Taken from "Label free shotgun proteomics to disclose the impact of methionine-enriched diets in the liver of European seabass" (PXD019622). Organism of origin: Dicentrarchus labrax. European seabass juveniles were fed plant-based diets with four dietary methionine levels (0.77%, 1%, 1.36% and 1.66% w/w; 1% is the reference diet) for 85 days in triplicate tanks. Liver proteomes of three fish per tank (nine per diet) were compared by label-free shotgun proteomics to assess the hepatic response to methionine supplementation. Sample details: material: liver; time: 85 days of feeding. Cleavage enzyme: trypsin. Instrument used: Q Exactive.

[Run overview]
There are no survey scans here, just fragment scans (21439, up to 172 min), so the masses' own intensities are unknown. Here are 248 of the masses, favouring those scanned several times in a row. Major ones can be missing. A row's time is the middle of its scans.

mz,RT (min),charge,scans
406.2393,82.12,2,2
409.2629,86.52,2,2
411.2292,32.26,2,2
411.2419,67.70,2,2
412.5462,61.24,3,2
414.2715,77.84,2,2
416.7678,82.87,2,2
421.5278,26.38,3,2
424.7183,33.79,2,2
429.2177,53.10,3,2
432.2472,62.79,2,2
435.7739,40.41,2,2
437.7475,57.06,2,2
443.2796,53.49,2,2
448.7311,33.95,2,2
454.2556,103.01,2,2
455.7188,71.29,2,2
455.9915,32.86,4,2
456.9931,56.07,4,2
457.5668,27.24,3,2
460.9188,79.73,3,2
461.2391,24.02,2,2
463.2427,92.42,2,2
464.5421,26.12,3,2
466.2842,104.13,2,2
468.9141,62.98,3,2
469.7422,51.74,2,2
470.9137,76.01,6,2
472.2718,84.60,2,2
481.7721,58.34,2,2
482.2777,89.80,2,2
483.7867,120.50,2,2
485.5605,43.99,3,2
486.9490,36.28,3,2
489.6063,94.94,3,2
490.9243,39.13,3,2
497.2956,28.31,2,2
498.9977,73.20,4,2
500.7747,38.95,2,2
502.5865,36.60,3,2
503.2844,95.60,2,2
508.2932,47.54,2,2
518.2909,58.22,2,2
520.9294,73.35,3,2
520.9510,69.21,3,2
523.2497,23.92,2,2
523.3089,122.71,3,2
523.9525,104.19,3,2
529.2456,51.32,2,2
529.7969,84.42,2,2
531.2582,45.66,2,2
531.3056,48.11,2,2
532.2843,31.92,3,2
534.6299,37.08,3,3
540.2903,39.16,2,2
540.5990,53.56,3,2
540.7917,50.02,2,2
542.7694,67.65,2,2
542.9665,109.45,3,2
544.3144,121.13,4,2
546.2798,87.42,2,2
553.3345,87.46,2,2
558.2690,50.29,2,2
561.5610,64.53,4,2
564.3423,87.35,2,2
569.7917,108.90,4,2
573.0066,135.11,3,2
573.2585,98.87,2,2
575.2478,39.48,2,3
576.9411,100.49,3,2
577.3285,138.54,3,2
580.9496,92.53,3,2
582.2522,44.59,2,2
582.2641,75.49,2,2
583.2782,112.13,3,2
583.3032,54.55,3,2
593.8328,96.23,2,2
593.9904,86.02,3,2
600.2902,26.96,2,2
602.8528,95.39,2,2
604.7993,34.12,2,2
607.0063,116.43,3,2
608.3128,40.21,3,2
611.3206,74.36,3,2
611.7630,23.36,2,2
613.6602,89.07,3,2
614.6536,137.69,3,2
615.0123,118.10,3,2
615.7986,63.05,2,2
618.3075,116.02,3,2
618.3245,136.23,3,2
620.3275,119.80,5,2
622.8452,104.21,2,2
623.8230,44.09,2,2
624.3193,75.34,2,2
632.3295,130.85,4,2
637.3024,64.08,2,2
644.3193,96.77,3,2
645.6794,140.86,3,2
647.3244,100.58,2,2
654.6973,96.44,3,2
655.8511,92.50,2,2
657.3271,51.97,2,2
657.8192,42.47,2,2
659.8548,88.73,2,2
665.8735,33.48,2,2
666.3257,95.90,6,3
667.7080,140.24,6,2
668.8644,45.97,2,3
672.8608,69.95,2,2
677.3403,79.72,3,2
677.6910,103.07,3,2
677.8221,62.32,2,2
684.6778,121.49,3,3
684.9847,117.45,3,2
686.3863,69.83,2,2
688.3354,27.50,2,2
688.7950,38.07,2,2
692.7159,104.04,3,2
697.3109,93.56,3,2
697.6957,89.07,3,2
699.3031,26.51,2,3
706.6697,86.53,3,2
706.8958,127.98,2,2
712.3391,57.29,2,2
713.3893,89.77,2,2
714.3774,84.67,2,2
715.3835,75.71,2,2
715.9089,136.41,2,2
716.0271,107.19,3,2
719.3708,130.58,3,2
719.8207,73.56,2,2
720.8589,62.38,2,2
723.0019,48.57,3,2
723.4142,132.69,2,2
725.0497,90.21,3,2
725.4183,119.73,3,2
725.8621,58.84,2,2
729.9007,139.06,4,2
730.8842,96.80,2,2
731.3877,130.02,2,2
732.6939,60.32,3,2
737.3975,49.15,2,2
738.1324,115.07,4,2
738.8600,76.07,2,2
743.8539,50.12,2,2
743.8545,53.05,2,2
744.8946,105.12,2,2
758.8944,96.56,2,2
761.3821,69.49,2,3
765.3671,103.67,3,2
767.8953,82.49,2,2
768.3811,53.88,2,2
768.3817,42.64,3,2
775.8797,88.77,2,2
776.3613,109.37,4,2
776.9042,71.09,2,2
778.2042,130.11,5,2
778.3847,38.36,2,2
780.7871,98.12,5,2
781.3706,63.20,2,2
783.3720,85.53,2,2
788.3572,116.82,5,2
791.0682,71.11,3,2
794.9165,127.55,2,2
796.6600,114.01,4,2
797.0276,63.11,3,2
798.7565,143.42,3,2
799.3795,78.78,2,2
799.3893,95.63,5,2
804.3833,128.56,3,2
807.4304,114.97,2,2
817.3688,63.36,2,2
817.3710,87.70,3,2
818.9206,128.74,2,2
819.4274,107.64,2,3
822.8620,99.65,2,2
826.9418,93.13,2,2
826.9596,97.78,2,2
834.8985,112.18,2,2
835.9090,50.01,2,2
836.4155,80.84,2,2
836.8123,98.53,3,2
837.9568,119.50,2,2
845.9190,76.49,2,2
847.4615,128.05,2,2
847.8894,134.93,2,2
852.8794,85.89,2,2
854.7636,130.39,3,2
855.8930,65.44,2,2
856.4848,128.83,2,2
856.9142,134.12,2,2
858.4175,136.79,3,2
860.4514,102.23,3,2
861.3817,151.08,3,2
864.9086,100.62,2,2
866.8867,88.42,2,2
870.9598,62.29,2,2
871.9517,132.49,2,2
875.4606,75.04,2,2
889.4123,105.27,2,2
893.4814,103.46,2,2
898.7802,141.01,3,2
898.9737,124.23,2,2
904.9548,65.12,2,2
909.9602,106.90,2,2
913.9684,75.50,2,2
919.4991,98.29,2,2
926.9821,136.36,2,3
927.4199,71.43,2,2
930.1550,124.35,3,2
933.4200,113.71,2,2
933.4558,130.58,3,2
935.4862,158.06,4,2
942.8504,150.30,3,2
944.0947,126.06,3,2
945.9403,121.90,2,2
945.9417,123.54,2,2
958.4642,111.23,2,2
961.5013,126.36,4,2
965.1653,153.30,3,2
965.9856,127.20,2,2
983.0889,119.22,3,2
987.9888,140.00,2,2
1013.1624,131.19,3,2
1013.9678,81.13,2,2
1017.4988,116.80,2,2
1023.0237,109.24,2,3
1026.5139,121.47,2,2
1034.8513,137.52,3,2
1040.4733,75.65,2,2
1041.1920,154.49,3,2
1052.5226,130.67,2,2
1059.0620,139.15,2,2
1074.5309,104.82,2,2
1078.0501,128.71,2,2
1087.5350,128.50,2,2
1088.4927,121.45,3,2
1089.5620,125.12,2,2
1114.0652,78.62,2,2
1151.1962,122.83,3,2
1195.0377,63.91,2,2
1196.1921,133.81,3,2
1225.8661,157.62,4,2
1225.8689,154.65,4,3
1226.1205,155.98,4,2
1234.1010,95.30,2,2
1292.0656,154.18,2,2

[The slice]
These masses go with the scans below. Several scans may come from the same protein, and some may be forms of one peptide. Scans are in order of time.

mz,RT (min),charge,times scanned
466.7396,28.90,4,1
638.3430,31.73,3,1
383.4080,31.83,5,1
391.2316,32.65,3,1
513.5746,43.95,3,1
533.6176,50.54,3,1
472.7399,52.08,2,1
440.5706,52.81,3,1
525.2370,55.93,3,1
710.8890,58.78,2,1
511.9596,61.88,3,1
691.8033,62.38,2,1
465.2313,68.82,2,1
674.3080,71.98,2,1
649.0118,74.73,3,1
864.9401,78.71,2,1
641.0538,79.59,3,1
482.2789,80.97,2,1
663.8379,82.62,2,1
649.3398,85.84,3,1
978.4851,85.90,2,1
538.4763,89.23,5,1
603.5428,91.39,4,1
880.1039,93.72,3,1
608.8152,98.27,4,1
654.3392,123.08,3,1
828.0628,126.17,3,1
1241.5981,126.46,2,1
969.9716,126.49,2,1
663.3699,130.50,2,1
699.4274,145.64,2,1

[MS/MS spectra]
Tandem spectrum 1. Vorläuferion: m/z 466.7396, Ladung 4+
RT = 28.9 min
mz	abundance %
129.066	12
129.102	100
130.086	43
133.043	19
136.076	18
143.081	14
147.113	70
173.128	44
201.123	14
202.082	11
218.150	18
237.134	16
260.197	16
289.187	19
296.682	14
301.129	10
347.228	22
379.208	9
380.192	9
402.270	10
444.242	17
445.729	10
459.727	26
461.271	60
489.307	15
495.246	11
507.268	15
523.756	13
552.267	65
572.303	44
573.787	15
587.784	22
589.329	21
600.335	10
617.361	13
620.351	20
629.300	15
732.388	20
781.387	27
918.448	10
Sequence: KFNVEYHAGGATQNSIK, probability 0.99
Annotated peaks: 129.066 = int AG | 129.102 = y1-H2O | 130.086 = y1-NH3 | 136.076 = imm(Y) | 147.113 = y1 | 173.128 = int SI-CO | 201.123 = int SI | 202.082 = int NS | 260.197 = y2 | 301.129 = int YH | 347.228 = y3 | 444.242 = y4-NH3 | 459.727 = b7++ | 461.271 = y4 | 495.246 = b8++ | 523.756 = b9++ | 552.267 = b10++ | 572.303 = y5-NH3 | 587.784 = b11++ | 589.329 = y5 | 629.300 = b12-H2O++ | 781.387 = b6 | 918.448 = b7
Likely co-fragmented peptide: AAVHQLC(+57.02)QSLAAK, charge 3, m/z 466.25; its peaks: 143.081 = b2 | 218.150 = y2 | 289.187 = y3 | 379.208 = b4 | 402.270 = y4 | 507.268 = b5 | 617.361 = y6 | 620.351 = b6

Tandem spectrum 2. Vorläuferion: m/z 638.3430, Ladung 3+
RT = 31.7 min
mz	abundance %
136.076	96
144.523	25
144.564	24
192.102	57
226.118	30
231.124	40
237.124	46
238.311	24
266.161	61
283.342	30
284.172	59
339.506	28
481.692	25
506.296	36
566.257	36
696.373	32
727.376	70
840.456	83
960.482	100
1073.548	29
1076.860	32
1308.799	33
Sequence: YTLKPNDQILAEDKHK, probability 0.90
Annotated peaks: 136.076 = imm(Y) | 237.124 = a2 | 266.161 = y2-H2O | 284.172 = y2 | 506.296 = b4 | 727.376 = y6 | 840.456 = y7 | 960.482 = b8 | 1073.548 = b9

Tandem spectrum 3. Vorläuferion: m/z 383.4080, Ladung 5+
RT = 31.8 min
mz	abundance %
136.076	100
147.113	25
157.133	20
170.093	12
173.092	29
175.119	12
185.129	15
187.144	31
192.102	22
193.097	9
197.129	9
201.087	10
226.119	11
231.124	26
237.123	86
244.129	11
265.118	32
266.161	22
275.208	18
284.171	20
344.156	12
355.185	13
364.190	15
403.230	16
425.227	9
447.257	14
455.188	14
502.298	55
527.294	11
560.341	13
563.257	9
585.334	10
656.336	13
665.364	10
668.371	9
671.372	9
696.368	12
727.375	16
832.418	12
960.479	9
Same neutral mass as scan 2, at another charge and at about the same time. Shared peaks include that scan's b8, y2 and y6.
Sequence: YTLKPNDQILAEDKHK, probability 0.99
Annotated peaks: 136.076 = imm(Y) | 147.113 = y1 | 157.133 = int LA-CO | 173.092 = int AE-CO | 185.129 = int LA | 201.087 = int AE | 237.123 = a2 | 244.129 = int DK | 265.118 = b2 | 266.161 = y2-H2O | 284.171 = y2 | 355.185 = y6-H2O++ | 364.190 = y6++ | 455.188 = int PNDQ | 527.294 = y4 | 585.334 = b5-H2O | 656.336 = y5 | 727.375 = y6 | 832.418 = b7 | 960.479 = b8

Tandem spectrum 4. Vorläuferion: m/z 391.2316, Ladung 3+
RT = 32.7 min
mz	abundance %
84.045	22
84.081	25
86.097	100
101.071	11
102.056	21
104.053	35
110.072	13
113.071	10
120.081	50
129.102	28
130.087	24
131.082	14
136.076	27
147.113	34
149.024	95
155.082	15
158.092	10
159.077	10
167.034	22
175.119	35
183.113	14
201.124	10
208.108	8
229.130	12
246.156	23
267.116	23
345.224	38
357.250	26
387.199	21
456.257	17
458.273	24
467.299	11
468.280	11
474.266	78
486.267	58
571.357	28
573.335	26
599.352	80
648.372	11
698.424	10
Sequence: TREVLVEVAR, probability 0.99
Annotated peaks: 84.045 = imm(E-H2O) | 86.097 = imm(L/I) | 102.056 = imm(E) | 158.092 = y1-NH3 | 175.119 = y1 | 229.130 = y2-NH3 | 246.156 = y2 | 345.224 = y3 | 387.199 = b3 | 456.257 = y4-H2O | 458.273 = a4 | 474.266 = y4 | 486.267 = b4 | 571.357 = a5 | 573.335 = y5 | 599.352 = b5 | 698.424 = b6

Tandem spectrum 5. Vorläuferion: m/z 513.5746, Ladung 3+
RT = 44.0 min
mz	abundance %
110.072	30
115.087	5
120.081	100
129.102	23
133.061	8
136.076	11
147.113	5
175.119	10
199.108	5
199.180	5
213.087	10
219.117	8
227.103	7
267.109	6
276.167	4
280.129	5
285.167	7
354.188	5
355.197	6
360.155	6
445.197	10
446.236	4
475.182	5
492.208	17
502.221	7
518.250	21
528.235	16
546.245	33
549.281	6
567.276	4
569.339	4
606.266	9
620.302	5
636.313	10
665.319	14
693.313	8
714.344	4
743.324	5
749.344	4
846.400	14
Sequence: RAGC(+57.02)TFPEKPDFN, probability 0.99
Annotated peaks: 120.081 = imm(F) | 133.061 = y1 | 199.108 = int PE-CO | 213.087 = int PD | 227.103 = int PE | 280.129 = y2 | 285.167 = b3 | 355.197 = int PEK | 360.155 = int PDF | 445.197 = b4 | 475.182 = y4-NH3 | 492.208 = y4 | 518.250 = a5 | 528.235 = b5-H2O | 546.245 = b5 | 567.276 = int PEKPD | 620.302 = y5 | 665.319 = a6 | 693.313 = b6 | 714.344 = int PEKPDF | 749.344 = y6 | 846.400 = y7

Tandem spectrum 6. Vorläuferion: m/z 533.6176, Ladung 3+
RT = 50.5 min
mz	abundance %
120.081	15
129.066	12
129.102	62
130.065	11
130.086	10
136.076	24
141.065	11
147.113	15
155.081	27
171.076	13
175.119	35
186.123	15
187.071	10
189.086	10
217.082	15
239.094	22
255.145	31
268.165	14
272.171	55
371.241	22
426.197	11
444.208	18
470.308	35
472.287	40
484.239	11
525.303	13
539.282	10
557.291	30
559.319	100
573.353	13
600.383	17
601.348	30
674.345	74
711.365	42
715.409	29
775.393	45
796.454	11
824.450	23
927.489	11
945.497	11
Sequence: GEKEIPGLTDSTVPR, probability 0.99
Annotated peaks: 155.081 = int PG | 171.076 = int ST-H2O | 175.119 = y1 | 186.123 = y3++ | 187.071 = b2 | 189.086 = int ST | 217.082 = int TD | 255.145 = y2-NH3 | 268.165 = int IPG | 272.171 = y2 | 371.241 = y3 | 426.197 = b4-H2O | 444.208 = b4 | 472.287 = y4 | 484.239 = int PGLTD | 539.282 = b5-H2O | 557.291 = b5 | 559.319 = y5 | 674.345 = y6 | 711.365 = b7 | 775.393 = y7 | 796.454 = a8 | 824.450 = b8 | 927.489 = y9-H2O | 945.497 = y9

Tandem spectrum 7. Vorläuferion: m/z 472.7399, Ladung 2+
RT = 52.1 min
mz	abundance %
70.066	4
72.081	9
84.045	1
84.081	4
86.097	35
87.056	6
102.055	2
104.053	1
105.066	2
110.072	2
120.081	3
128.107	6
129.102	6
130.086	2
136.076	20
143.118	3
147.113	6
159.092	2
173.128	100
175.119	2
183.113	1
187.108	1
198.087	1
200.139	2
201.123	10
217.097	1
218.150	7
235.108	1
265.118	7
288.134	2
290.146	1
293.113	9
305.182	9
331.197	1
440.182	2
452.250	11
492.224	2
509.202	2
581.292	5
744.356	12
Sequence: SIYEFSAK, probability 0.99
Annotated peaks: 84.045 = imm(E-H2O) | 84.081 = imm(K-NH3) | 86.097 = imm(L/I) | 102.055 = imm(E) | 120.081 = imm(F) | 129.102 = y1-H2O | 130.086 = y1-NH3 | 136.076 = imm(Y) | 147.113 = y1 | 173.128 = a2 | 183.113 = b2-H2O | 200.139 = y2-H2O | 201.123 = b2 | 217.097 = int FS-H2O | 218.150 = y2 | 235.108 = int FS | 265.118 = int YE-CO | 293.113 = int YE | 305.182 = y3 | 440.182 = int YEF | 452.250 = y4 | 581.292 = y5 | 744.356 = y6

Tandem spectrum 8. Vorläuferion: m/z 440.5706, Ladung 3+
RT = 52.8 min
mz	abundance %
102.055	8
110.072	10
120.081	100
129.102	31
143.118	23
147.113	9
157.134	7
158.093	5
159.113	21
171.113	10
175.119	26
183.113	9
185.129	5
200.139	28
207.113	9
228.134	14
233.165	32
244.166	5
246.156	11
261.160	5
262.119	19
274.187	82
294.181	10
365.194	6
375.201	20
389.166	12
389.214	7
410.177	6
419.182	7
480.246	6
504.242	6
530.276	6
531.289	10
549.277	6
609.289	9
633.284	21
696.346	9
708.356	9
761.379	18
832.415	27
Sequence: LFNLAKEDDVR, probability 0.99
Annotated peaks: 102.055 = imm(E) | 120.081 = imm(F) | 157.134 = int LA-CO | 158.093 = y1-NH3 | 175.119 = y1 | 185.129 = int LA | 200.139 = int AK | 228.134 = int NL | 233.165 = a2 | 261.160 = b2 | 262.119 = int FN | 274.187 = y2 | 375.201 = b3 | 389.214 = y3 | 504.242 = y4 | 530.276 = y9++ | 633.284 = y5 | 761.379 = y6 | 832.415 = y7

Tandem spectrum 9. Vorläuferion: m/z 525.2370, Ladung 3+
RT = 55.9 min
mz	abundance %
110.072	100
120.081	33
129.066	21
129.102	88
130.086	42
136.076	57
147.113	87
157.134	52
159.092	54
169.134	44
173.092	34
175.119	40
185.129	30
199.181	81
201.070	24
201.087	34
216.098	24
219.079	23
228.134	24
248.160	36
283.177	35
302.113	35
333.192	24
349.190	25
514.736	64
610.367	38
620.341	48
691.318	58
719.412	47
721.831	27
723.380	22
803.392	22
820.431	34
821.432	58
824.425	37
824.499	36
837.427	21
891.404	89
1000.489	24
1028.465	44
Sequence: MDWLHGEEEAQTK, probability 0.90
Annotated peaks: 110.072 = imm(H) | 129.102 = y1-H2O | 130.086 = y1-NH3 | 147.113 = y1 | 159.092 = imm(W) | 219.079 = a2 | 248.160 = y2 | 514.736 = y9++ | 721.831 = y12++ | 891.404 = y8 | 1028.465 = y9

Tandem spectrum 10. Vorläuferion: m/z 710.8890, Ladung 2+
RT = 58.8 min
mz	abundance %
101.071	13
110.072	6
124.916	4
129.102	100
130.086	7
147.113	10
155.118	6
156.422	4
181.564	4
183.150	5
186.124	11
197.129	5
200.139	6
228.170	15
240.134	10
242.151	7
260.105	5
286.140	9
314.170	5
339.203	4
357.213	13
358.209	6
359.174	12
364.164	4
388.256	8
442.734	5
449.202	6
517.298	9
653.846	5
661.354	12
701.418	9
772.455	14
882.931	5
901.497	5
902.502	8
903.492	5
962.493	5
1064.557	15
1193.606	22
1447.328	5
Sequence: VKEYEAALEQLK, probability 0.99
Annotated peaks: 101.071 = imm(Q) | 129.102 = y1-H2O | 130.086 = y1-NH3 | 147.113 = y1 | 228.170 = b2 | 314.170 = int ALE | 339.203 = b3-H2O | 357.213 = b3 | 388.256 = y3 | 517.298 = y4 | 661.354 = y11++ | 701.418 = y6 | 772.455 = y7 | 901.497 = y8 | 1064.557 = y9 | 1193.606 = y10

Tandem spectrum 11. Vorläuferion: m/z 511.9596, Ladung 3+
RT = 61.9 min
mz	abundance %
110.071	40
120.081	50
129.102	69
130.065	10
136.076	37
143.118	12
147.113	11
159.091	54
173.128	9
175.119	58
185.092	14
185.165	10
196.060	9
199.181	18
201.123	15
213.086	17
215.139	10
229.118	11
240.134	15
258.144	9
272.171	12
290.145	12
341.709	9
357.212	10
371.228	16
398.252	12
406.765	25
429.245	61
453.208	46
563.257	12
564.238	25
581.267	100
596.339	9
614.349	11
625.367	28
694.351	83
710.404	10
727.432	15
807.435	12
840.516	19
Sequence: KEIKDILIQYDR, probability 0.99
Annotated peaks: 136.076 = imm(Y) | 175.119 = y1 | 201.123 = int DI-CO | 229.118 = int DI | 240.134 = b2-H2O | 258.144 = b2 | 290.145 = y2 | 357.212 = int IKD | 371.228 = b3 | 453.208 = y3 | 563.257 = y4-H2O | 564.238 = y4-NH3 | 581.267 = y4 | 596.339 = b5-H2O | 614.349 = b5 | 694.351 = y5 | 710.404 = b6-NH3 | 727.432 = b6 | 807.435 = y6 | 840.516 = b7

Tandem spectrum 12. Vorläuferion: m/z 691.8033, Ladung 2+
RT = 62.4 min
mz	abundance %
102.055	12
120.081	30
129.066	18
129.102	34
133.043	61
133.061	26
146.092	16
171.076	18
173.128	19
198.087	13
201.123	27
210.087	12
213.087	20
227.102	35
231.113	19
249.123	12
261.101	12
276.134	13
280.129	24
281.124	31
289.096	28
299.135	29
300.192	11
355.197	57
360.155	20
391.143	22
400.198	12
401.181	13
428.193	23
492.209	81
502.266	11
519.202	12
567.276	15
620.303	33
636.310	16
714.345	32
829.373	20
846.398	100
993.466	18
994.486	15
Relative to scan 5, the neutral mass is about 156.11 Da lighter. The peaks in common include that scan's y1, y2, y4, y5 and y7. Shifted by that mass: scan 5's b4 to 289.096 (b3 here).
Sequence: AGC(+57.02)TFPEKPDFN, probability 0.99
Annotated peaks: 102.055 = imm(E) | 120.081 = imm(F) | 129.066 = b2 | 133.043 = imm(C(cam)) | 133.061 = y1 | 261.101 = a3 | 280.129 = y2 | 289.096 = b3 | 355.197 = int PEK | 360.155 = int PDF | 492.209 = y4 | 502.266 = int FPEK | 519.202 = b5-H2O | 567.276 = int PEKPD | 620.303 = y5 | 714.345 = int PEKPDF | 829.373 = y7-NH3 | 846.398 = y7 | 993.466 = y8

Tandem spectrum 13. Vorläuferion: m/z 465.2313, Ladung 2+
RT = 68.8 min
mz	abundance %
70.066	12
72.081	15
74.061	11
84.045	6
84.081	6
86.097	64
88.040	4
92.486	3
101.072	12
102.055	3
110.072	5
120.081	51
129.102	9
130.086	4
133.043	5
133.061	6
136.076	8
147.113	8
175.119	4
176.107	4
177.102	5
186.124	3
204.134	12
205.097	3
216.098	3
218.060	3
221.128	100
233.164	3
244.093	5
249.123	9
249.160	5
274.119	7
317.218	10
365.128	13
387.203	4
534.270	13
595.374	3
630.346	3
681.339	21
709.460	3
Sequence: TFFGC(+57.02)IGK, probability 0.99
Annotated peaks: 74.061 = a1 | 84.081 = imm(K-NH3) | 86.097 = imm(L/I) | 120.081 = imm(F) | 129.102 = y1-H2O | 130.086 = y1-NH3 | 133.043 = imm(C(cam)) | 147.113 = y1 | 177.102 = int FG-CO | 186.124 = y2-H2O | 204.134 = y2 | 205.097 = int FG | 218.060 = int GC(+57.02) | 221.128 = a2 | 249.123 = b2 | 317.218 = y3 | 365.128 = int FGC(+57.02) | 534.270 = y5 | 681.339 = y6

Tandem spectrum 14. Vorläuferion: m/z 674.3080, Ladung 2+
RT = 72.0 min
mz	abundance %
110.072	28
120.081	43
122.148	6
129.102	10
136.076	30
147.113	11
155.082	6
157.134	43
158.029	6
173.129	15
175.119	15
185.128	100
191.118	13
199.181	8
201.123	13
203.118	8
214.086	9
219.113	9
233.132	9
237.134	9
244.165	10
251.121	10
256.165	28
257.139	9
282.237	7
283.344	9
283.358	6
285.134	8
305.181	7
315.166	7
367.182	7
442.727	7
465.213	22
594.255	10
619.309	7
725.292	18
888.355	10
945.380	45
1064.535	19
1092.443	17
Sequence: IAAFGYMEC(+57.02)SAK, probability 0.99
Annotated peaks: 120.081 = imm(F) | 129.102 = y1-H2O | 136.076 = imm(Y) | 147.113 = y1 | 157.134 = a2 | 185.128 = b2 | 191.118 = int AF-CO | 201.123 = y2-NH3 | 219.113 = int AF | 256.165 = b3 | 305.181 = y3 | 465.213 = y4 | 594.255 = y5 | 725.292 = y6 | 888.355 = y7 | 945.380 = y8 | 1092.443 = y9

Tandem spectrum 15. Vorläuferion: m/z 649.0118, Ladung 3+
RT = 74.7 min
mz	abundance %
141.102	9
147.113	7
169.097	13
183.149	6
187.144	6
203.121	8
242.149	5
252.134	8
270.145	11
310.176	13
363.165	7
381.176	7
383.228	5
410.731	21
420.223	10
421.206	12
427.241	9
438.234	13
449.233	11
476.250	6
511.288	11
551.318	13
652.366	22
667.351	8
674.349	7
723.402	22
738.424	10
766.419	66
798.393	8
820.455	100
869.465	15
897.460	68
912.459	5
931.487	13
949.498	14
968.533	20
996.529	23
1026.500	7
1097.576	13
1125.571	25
Sequence: VNGRPLEMVEPATLQYK, probability 0.99
Annotated peaks: 141.102 = int PA-CO | 147.113 = y1 | 169.097 = int PA | 242.149 = int LQ | 252.134 = int PAT-H2O | 270.145 = int PAT | 310.176 = y2 | 383.228 = int PATL | 410.731 = y7++ | 420.223 = y3-H2O | 421.206 = y3-NH3 | 427.241 = b4 | 438.234 = y3 | 449.233 = b8++ | 511.288 = int PATLQ | 551.318 = y4 | 652.366 = y5 | 674.349 = int PATLQY | 723.402 = y6 | 738.424 = a7 | 766.419 = b7 | 820.455 = y7 | 869.465 = a8 | 897.460 = b8 | 931.487 = y8-H2O | 949.498 = y8 | 968.533 = a9 | 996.529 = b9 | 1097.576 = a10 | 1125.571 = b10

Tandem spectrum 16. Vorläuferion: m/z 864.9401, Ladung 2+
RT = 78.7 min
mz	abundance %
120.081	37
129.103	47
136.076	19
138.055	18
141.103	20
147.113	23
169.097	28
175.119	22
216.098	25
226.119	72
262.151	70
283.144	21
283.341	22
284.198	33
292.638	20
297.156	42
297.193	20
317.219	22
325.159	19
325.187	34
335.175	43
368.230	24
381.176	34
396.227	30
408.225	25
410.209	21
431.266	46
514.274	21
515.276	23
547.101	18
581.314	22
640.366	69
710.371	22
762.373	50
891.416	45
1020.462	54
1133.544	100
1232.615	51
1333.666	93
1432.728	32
Sequence: APQVTVLEEGINTDSR, probability 0.99
Annotated peaks: 141.103 = a2 | 169.097 = b2 | 175.119 = y1 | 216.098 = int NT | 226.119 = int PQ | 262.151 = y2 | 297.156 = b3 | 325.187 = int PQV | 368.230 = a4 | 396.227 = b4 | 762.373 = y7 | 891.416 = y8 | 1020.462 = y9 | 1133.544 = y10 | 1232.615 = y11 | 1333.666 = y12 | 1432.728 = y13

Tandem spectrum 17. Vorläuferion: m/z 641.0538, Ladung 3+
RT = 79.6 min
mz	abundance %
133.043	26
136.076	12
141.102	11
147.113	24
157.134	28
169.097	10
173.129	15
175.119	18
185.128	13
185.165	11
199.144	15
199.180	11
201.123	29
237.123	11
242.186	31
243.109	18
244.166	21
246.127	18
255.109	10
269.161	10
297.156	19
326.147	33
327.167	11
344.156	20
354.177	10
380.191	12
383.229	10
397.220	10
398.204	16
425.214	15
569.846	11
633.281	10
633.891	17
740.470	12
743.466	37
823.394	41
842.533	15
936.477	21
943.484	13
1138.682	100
Sequence: unknown

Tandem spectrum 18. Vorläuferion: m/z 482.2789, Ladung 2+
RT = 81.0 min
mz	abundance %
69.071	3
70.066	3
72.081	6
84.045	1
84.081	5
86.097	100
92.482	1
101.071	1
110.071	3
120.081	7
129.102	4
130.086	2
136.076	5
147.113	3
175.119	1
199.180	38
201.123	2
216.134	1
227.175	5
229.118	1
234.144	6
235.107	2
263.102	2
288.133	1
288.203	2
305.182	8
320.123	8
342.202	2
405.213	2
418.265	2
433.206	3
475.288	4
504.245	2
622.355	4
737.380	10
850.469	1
Sequence: IIDFGLASK, probability 0.99
Annotated peaks: 84.081 = imm(K-NH3) | 86.097 = imm(L/I) | 120.081 = imm(F) | 129.102 = y1-H2O | 130.086 = y1-NH3 | 147.113 = y1 | 199.180 = a2 | 201.123 = y4-NH3++ | 216.134 = y2-H2O | 227.175 = b2 | 229.118 = int ID | 234.144 = y2 | 235.107 = int DF-CO | 263.102 = int DF | 305.182 = y3 | 320.123 = int DFG | 342.202 = b3 | 418.265 = y4 | 433.206 = int IDFG | 475.288 = y5 | 622.355 = y6 | 737.380 = y7 | 850.469 = y8

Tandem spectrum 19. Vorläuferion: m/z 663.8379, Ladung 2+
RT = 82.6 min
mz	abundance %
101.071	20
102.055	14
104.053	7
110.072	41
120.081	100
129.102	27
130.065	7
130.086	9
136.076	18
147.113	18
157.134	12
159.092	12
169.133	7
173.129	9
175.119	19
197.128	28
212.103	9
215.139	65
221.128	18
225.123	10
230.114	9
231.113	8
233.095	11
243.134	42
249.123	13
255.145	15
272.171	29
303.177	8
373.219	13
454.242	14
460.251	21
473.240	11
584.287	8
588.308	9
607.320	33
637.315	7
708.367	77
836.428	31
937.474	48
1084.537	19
Sequence: ELFTQTFSTPR, probability 0.99
Annotated peaks: 101.071 = imm(Q) | 102.055 = a1 | 120.081 = imm(F) | 175.119 = y1 | 212.103 = int TQ-H2O | 215.139 = a2 | 221.128 = int FT-CO | 225.123 = b2-H2O | 230.114 = int TQ | 231.113 = int FT-H2O | 243.134 = b2 | 249.123 = int FT | 255.145 = y2-NH3 | 272.171 = y2 | 373.219 = y3 | 460.251 = y4 | 473.240 = b4-H2O | 607.320 = y5 | 708.367 = y6 | 836.428 = y7 | 937.474 = y8 | 1084.537 = y9

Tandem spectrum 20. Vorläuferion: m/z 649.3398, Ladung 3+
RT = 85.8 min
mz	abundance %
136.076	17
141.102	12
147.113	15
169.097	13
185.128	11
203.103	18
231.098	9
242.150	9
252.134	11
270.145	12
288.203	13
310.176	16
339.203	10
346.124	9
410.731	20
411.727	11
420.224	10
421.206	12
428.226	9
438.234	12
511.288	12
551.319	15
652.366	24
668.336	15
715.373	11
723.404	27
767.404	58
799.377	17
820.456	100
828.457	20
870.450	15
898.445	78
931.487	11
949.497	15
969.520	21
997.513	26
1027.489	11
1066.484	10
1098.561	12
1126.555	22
Relative to scan 15, this peptide measures about 0.98 Da heavier. Shared peaks include scan 15's y2, y3, y4, y5, y6, y7, y7++ and y8. Moved by the same mass: that scan's b4 to 428.226, b7 to 767.404, b8 to 898.445, b9 to 997.513, b10 to 1126.555.
Sequence: VN(+0.98)GRPLEMVEPATLQYK, probability 0.95
Annotated peaks: 136.076 = imm(Y) | 141.102 = int PA-CO | 147.113 = y1 | 169.097 = int PA | 242.150 = int LQ | 252.134 = int PAT-H2O | 270.145 = int PAT | 310.176 = y2 | 410.731 = y7++ | 420.224 = y3-H2O | 421.206 = y3-NH3 | 428.226 = b4 | 438.234 = y3 | 511.288 = int PATLQ | 551.319 = y4 | 652.366 = y5 | 723.404 = y6 | 767.404 = b7 | 820.456 = y7 | 870.450 = a8 | 898.445 = b8 | 931.487 = y8-H2O | 949.497 = y8 | 969.520 = a9 | 997.513 = b9 | 1098.561 = a10 | 1126.555 = b10

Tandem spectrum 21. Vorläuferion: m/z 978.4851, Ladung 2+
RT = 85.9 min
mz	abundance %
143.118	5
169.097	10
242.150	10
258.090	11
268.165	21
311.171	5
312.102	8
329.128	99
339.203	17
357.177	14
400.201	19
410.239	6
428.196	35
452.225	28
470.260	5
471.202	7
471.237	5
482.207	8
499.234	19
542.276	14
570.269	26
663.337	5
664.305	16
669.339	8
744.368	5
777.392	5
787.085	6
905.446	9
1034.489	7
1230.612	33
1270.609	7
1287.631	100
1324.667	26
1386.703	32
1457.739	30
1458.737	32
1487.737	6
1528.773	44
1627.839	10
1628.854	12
Sequence: C(+57.02)PAVAAVGPVEQLPDYNR, probability 0.99
Annotated peaks: 169.097 = int PA | 242.150 = int QL | 258.090 = b2 | 268.165 = int PAV | 329.128 = b3 | 339.203 = int QLP | 357.177 = int VEQ | 400.201 = a4 | 410.239 = int PAVAA | 428.196 = b4 | 452.225 = y3 | 470.260 = int VEQL | 471.237 = a5 | 499.234 = b5 | 542.276 = a6 | 570.269 = b6 | 664.305 = y5 | 669.339 = b7 | 777.392 = y6 | 905.446 = y7 | 1034.489 = y8 | 1230.612 = y10 | 1270.609 = y11-NH3 | 1287.631 = y11 | 1386.703 = y12 | 1457.739 = y13 | 1458.737 = y13 iso1 | 1528.773 = y14 | 1627.839 = y15 | 1628.854 = y15 iso1

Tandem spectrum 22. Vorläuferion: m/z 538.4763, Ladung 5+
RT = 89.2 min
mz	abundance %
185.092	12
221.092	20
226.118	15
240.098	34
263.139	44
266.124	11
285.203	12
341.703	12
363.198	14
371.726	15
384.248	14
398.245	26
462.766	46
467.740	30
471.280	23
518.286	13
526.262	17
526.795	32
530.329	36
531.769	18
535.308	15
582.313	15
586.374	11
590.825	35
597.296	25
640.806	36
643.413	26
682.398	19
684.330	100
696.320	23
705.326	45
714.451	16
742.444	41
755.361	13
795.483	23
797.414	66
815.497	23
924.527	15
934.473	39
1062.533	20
Sequence: KRPQTALEQQVESMGAHLSAYTSR, probability 0.99
Annotated peaks: 226.118 = int PQ | 266.124 = int GAH | 285.203 = b2 | 341.703 = b6++ | 363.198 = y3 | 398.245 = b7++ | 462.766 = b8++ | 467.740 = y8++ | 518.286 = b9-NH3++ | 526.262 = y4 | 526.795 = b9++ | 531.769 = y10++ | 582.313 = b10-NH3++ | 590.825 = b10++ | 597.296 = y5 | 640.806 = y12++ | 682.398 = b6 | 684.330 = y6 | 696.320 = y13-H2O++ | 705.326 = y13++ | 795.483 = b7 | 797.414 = y7 | 924.527 = b8 | 934.473 = y8 | 1062.533 = y10

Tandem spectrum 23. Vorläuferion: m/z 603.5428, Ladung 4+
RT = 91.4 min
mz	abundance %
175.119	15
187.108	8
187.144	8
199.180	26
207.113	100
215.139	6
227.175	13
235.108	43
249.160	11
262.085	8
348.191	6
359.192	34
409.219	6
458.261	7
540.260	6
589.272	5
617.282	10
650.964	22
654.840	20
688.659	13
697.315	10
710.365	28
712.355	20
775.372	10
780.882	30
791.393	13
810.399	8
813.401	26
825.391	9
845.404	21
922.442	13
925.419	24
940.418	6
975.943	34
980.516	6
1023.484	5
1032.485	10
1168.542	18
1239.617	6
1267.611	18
Sequence: AYILTC(+57.02)EHDVLRDDGLMYAR, probability 0.99
Annotated peaks: 175.119 = y1 | 187.144 = int LT-CO | 199.180 = int IL-CO | 207.113 = a2 | 215.139 = int LT | 227.175 = int IL | 235.108 = b2 | 262.085 = int TC(+57.02) | 348.191 = b3 | 409.219 = y3 | 540.260 = y4 | 617.282 = y15+++ | 650.964 = y16+++ | 654.840 = y11++ | 688.659 = y17+++ | 710.365 = y6 | 712.355 = y12++ | 780.882 = y13++ | 825.391 = y7 | 845.404 = y14++ | 925.419 = y15++ | 940.418 = y8 | 975.943 = y16++ | 1023.484 = y17-H2O++ | 1032.485 = y17++

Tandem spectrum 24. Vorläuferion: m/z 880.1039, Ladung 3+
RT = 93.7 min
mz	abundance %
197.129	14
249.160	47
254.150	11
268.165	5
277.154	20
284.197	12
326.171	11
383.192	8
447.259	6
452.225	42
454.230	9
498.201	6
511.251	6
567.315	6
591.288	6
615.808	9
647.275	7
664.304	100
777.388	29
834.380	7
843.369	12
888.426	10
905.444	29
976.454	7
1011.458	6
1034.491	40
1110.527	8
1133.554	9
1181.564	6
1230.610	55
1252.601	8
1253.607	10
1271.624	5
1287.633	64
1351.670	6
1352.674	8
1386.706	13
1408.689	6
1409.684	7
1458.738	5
Against scan 21, this peptide measures about 682.33 Da heavier. Shared peaks include that scan's y3, y5, y6, y7, y8, y10, y11 and y12. Moved by the same mass: that scan's b3 to 1011.458 (b8 here), b4 to 1110.527 (b9 here), b5 to 1181.564 (b10 here), b6 to 1252.601 (b11 here), b7 to 1351.670 (b12 here).
Sequence: YIYDKC(+57.02)PAVAAVGPVEQLPDYNR, probability 0.99
Annotated peaks: 197.129 = int PV | 249.160 = a2 | 254.150 = int VGP | 268.165 = int PAV | 277.154 = b2 | 326.171 = int PVE | 383.192 = int GPVE | 452.225 = y3 | 454.230 = int PVEQ | 567.315 = int PVEQL | 591.288 = b10++ | 615.808 = y10++ | 647.275 = y5-NH3 | 664.304 = y5 | 777.388 = y6 | 843.369 = b6 | 888.426 = y7-NH3 | 905.444 = y7 | 1011.458 = b8 | 1034.491 = y8 | 1110.527 = b9 | 1133.554 = y9 | 1181.564 = b10 | 1230.610 = y10 | 1252.601 = b11 | 1253.607 = b11 iso1 | 1287.633 = y11 | 1351.670 = b12 | 1352.674 = b12 iso1 | 1386.706 = y12 | 1408.689 = b13 | 1409.684 = b13 iso1

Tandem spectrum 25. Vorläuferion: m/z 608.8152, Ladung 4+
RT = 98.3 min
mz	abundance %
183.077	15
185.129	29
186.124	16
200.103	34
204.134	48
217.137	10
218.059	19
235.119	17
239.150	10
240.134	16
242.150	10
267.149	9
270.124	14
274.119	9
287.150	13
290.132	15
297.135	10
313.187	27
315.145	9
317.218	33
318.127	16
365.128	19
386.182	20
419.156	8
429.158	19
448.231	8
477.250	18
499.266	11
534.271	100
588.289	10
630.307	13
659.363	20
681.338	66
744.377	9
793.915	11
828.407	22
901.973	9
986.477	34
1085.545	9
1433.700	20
Relative to scan 13, this peptide measures about 1502.78 Da heavier. Recurring here: that scan's y2, y3, y5 and y6.
Sequence: IAQWMIQKPHNVGTFFGC(+57.02)IGK, probability 0.99
Annotated peaks: 185.129 = b2 | 186.124 = y2-H2O | 200.103 = int AQ | 204.134 = y2 | 218.059 = int GC(+57.02) | 235.119 = int PH | 242.150 = int IQ | 287.150 = int QW-CO | 290.132 = int WM-CO | 313.187 = b3 | 315.145 = int QW | 317.218 = y3 | 318.127 = int WM | 365.128 = int FGC(+57.02) | 386.182 = int AQW | 448.231 = int PHNV | 477.250 = y4 | 499.266 = b4 | 534.271 = y5 | 630.307 = b5 | 681.338 = y6 | 793.915 = b14-H2O++ | 828.407 = y7 | 901.973 = y16++ | 986.477 = y9 | 1085.545 = y10 | 1433.700 = y13

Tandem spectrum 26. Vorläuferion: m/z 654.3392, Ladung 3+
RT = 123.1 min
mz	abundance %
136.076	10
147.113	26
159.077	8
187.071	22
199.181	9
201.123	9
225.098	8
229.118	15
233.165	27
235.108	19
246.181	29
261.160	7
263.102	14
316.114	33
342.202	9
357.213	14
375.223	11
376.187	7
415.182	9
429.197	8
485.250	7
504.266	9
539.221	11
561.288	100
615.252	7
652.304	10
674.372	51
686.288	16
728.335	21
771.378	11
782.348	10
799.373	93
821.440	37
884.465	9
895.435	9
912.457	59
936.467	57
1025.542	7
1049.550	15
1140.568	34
Sequence: IFSHNEALLDFIGEEVK, probability 0.99
Annotated peaks: 147.113 = y1 | 159.077 = int GE-CO | 187.071 = int GE | 201.123 = int LD-CO | 225.098 = int SH | 229.118 = int LD | 233.165 = a2 | 235.108 = int FS | 246.181 = y2 | 261.160 = b2 | 263.102 = int DF | 316.114 = int GEE | 342.202 = int LLD | 357.213 = y3-H2O | 375.223 = y3 | 376.187 = int LDF | 415.182 = int GEEV | 429.197 = int IGEE | 485.250 = b4 | 504.266 = y4 | 561.288 = y5 | 674.372 = y6 | 728.335 = b6 | 771.378 = a7 | 782.348 = b7-NH3 | 799.373 = b7 | 821.440 = y7 | 884.465 = a8 | 895.435 = b8-NH3 | 912.457 = b8 | 936.467 = y8 | 1025.542 = b9 | 1049.550 = y9 | 1140.568 = b10

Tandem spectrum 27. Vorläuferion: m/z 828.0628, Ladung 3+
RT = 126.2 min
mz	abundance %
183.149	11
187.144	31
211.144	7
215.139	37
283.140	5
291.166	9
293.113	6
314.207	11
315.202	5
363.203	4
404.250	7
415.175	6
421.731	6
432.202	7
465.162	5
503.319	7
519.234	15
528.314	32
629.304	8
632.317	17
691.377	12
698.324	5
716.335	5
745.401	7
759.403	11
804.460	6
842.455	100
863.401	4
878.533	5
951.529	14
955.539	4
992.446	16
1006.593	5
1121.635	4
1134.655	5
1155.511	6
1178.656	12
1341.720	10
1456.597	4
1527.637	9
Sequence: SHFSGLSFEYEGDAIPLLSPC(+57.02)R, probability 0.99
Annotated peaks: 183.149 = int IP-CO | 211.144 = int IP | 293.113 = int EY | 314.207 = int LLS | 415.175 = y3-NH3 | 421.731 = y7++ | 432.202 = y3 | 465.162 = int YEGD | 519.234 = y4 | 629.304 = b6 | 632.317 = y5 | 698.324 = b7-H2O | 716.335 = b7 | 745.401 = y6 | 842.455 = y7 | 863.401 = b8 | 955.539 = y8 | 992.446 = b9 | 1155.511 = b10 | 1456.597 = b13 | 1527.637 = b14

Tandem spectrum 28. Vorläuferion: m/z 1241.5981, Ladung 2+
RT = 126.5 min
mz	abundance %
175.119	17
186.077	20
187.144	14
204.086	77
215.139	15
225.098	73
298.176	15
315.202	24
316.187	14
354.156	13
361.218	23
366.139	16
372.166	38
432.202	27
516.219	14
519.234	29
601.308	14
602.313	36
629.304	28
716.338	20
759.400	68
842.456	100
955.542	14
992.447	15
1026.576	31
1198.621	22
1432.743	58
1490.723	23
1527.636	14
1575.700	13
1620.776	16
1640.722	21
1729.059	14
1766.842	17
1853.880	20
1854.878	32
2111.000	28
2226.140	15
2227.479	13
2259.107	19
Same neutral mass as scan 27, in a different charge state and at about the same time. The peaks in common include scan 27's b6, b7, b9, b14, y3, y4, y7 and y8.
Sequence: SHFSGLSFEYEGDAIPLLSPC(+57.02)R, probability 0.90
Annotated peaks: 175.119 = y1 | 225.098 = b2 | 298.176 = int LSP | 354.156 = b3-H2O | 372.166 = b3 | 432.202 = y3 | 516.219 = b5 | 519.234 = y4 | 601.308 = a6 | 629.304 = b6 | 716.338 = b7 | 842.456 = y7 | 955.542 = y8 | 992.447 = b9 | 1026.576 = y9 | 1198.621 = y11 | 1490.723 = y13 | 1527.636 = b14 | 1640.722 = b15 | 1766.842 = y15 | 1853.880 = y16 | 1854.878 = y16 iso1 | 2111.000 = y19

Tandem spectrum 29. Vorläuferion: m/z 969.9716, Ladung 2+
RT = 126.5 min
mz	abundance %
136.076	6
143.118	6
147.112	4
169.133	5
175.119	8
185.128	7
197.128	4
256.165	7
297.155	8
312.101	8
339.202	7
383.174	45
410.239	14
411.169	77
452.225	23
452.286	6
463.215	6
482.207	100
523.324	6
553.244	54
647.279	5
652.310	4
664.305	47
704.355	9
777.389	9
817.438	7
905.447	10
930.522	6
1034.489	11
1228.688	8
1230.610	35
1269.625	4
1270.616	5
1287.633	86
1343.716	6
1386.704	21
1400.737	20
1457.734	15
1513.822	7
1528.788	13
Against scan 21, this peptide measures about 17.03 Da lighter. Recurring here: scan 21's y3, y5, y6, y10, y11, y12, y13 and y14. Moved by the same mass: that scan's b3 to 312.101, b4 to 411.169, b5 to 482.207, b6 to 553.244, b7 to 652.310.
Sequence: C(+39.99)PAVAAVGPVEQLPDYNR, probability 0.70
Annotated peaks: 136.076 = imm(Y) | 169.133 = int PV-CO | 175.119 = y1 | 197.128 = int PV | 312.101 = b3 | 339.202 = int QLP | 383.174 = a4 | 410.239 = int PAVAA | 411.169 = b4 | 452.225 = y3 | 482.207 = b5 | 553.244 = b6 | 647.279 = y5-NH3 | 652.310 = b7 | 664.305 = y5 | 777.389 = y6 | 905.447 = b10 | 1034.489 = b11 | 1230.610 = y10 | 1269.625 = y11-H2O | 1270.616 = y11-NH3 | 1287.633 = y11 | 1386.704 = y12 | 1457.734 = y13 | 1528.788 = y14

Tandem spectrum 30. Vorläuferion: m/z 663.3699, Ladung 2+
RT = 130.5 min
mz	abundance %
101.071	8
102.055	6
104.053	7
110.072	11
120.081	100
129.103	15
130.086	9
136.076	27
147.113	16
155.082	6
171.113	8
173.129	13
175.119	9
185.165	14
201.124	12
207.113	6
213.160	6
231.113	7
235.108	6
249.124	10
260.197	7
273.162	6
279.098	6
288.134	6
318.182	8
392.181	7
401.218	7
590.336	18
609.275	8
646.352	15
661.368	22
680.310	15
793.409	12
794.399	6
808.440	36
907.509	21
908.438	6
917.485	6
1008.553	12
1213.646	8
Sequence: LGFTVFAGC(+57.02)LLK, probability 0.99
Annotated peaks: 120.081 = imm(F) | 129.103 = y1-H2O | 130.086 = y1-NH3 | 147.113 = y1 | 171.113 = b2 | 173.129 = int TV-CO | 201.124 = int TV | 231.113 = int FT-H2O | 249.124 = int FT | 260.197 = y2 | 318.182 = b3 | 401.218 = b4-H2O | 590.336 = y5 | 661.368 = y6 | 808.440 = y7 | 907.509 = y8 | 1008.553 = y9

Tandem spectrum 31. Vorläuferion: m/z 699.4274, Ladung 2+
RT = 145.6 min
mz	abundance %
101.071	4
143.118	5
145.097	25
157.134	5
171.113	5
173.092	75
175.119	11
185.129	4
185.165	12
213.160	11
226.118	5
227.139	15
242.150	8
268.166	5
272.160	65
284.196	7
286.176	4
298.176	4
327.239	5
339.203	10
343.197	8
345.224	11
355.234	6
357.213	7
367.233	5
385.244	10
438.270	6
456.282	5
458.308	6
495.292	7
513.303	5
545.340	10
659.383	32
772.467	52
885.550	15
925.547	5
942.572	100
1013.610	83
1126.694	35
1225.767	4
Sequence: TAVLAGLLNSLGLR, probability 0.99
Annotated peaks: 143.118 = int AV-CO | 145.097 = a2 | 157.134 = int LA-CO | 171.113 = int AV | 173.092 = b2 | 175.119 = y1 | 185.129 = int LA | 185.165 = int VL-CO | 213.160 = int VL | 242.150 = int LAG | 272.160 = b3 | 284.196 = int AVL | 345.224 = y3 | 355.234 = int AVLA | 367.233 = b4-H2O | 385.244 = b4 | 438.270 = b5-H2O | 456.282 = b5 | 458.308 = y4 | 495.292 = b6-H2O | 513.303 = b6 | 545.340 = y5 | 659.383 = y6 | 772.467 = y7 | 885.550 = y8 | 925.547 = y9-NH3 | 942.572 = y9 | 1013.610 = y10 | 1126.694 = y11 | 1225.767 = y12

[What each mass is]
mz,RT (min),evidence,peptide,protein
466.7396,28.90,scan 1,KFNVEYHAGGATQNSIK,Adenosine kinase (A0A8C4DC40)
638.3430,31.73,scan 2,YTLKPNDQILAEDKHK,Adenosine kinase (A0A8C4DC40)
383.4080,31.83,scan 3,YTLKPNDQILAEDKHK,Adenosine kinase (A0A8C4DC40)
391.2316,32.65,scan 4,TREVLVEVAR,Purine nucleoside phosphorylase (A0A8C4EDW4)
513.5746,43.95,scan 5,RAGC(+57.02)TFPEKPDFN,Adenosine kinase (A0A8C4DC40)
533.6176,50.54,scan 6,GEKEIPGLTDSTVPR,rps6
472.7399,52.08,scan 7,SIYEFSAK,phospholipid-hydroperoxide glutathione peroxidase (A0A8C4NUE5)
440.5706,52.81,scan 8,LFNLAKEDDVR,rps6
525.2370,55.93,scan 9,MDWLHGEEEAQTK,atad3
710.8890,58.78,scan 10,VKEYEAALEQLK,atad3
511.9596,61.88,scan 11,KEIKDILIQYDR,rps16
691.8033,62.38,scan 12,AGC(+57.02)TFPEKPDFN,Adenosine kinase (A0A8C4DC40)
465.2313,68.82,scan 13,TFFGC(+57.02)IGK,Adenosine kinase (A0A8C4DC40)
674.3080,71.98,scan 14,IAAFGYMEC(+57.02)SAK,rhoab
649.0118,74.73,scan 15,VNGRPLEMVEPATLQYK,rps16
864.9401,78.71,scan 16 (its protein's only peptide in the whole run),APQVTVLEEGINTDSR,svild (rests on one peptide)
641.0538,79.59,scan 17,unassigned,-
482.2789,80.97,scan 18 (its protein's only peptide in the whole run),IIDFGLASK,mylk5 (rests on one peptide)
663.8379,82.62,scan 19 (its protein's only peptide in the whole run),ELFTQTFSTPR,bxdc2 (rests on one peptide)
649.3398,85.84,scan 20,VN(+0.98)GRPLEMVEPATLQYK,rps16
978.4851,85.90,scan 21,C(+57.02)PAVAAVGPVEQLPDYNR,QCR1
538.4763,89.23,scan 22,KRPQTALEQQVESMGAHLSAYTSR,QCR1
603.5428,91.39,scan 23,AYILTC(+57.02)EHDVLRDDGLMYAR,Tumor necrosis factor ligand superfamily member 10 (A0A8C4H9Z6)
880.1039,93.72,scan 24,YIYDKC(+57.02)PAVAAVGPVEQLPDYNR,QCR1
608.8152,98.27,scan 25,IAQWMIQKPHNVGTFFGC(+57.02)IGK,Adenosine kinase (A0A8C4DC40)
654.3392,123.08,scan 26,IFSHNEALLDFIGEEVK,"Cytochrome P450, family 2, subfamily N, polypeptide 13 (A0A8C4EUE6)"
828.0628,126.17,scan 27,SHFSGLSFEYEGDAIPLLSPC(+57.02)R,QCR1
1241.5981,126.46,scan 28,SHFSGLSFEYEGDAIPLLSPC(+57.02)R,QCR1
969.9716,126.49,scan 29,C(+39.99)PAVAAVGPVEQLPDYNR (uncertain),"QCR1, if the peptide is right"
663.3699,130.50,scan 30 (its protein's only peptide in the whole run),LGFTVFAGC(+57.02)LLK,BDH1 (rests on one peptide)
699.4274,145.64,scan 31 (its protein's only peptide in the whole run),TAVLAGLLNSLGLR,agt (rests on one peptide)

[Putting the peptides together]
- Scans 1, 2, 3, 5, 12, 13 and 25: 6 peptides of Adenosine kinase (A0A8C4DC40). These scans cover residues 68-83, 92-129 and 370-382 of its 382 residues.
- Scans 6 and 8: 2 peptides of 40S ribosomal protein S6 (rps6, A0A8C4DFK0). These scans cover residues 117-131 and 144-154 of its 249 residues.
- Scans 9 and 10: 2 peptides of AAA+ ATPase domain-containing protein (atad3, A0A8P4FW10). These scans cover residues 89-100 and 565-577 of its 688 residues.
- Scans 11, 15 and 20: 2 peptides of Small ribosomal subunit protein uS9 (rps16, A0A8C4I373). These scans cover residues 34-50 and 106-117 of its 146 residues.
- Scans 21, 22, 24, 27 and 28: 4 peptides of Mitochondrial-processing peptidase subunit beta (QCR1, E6ZFV8). These scans cover residues 101-124, 246-267 and 446-468 of its 478 residues. Scan 29 may belong here too.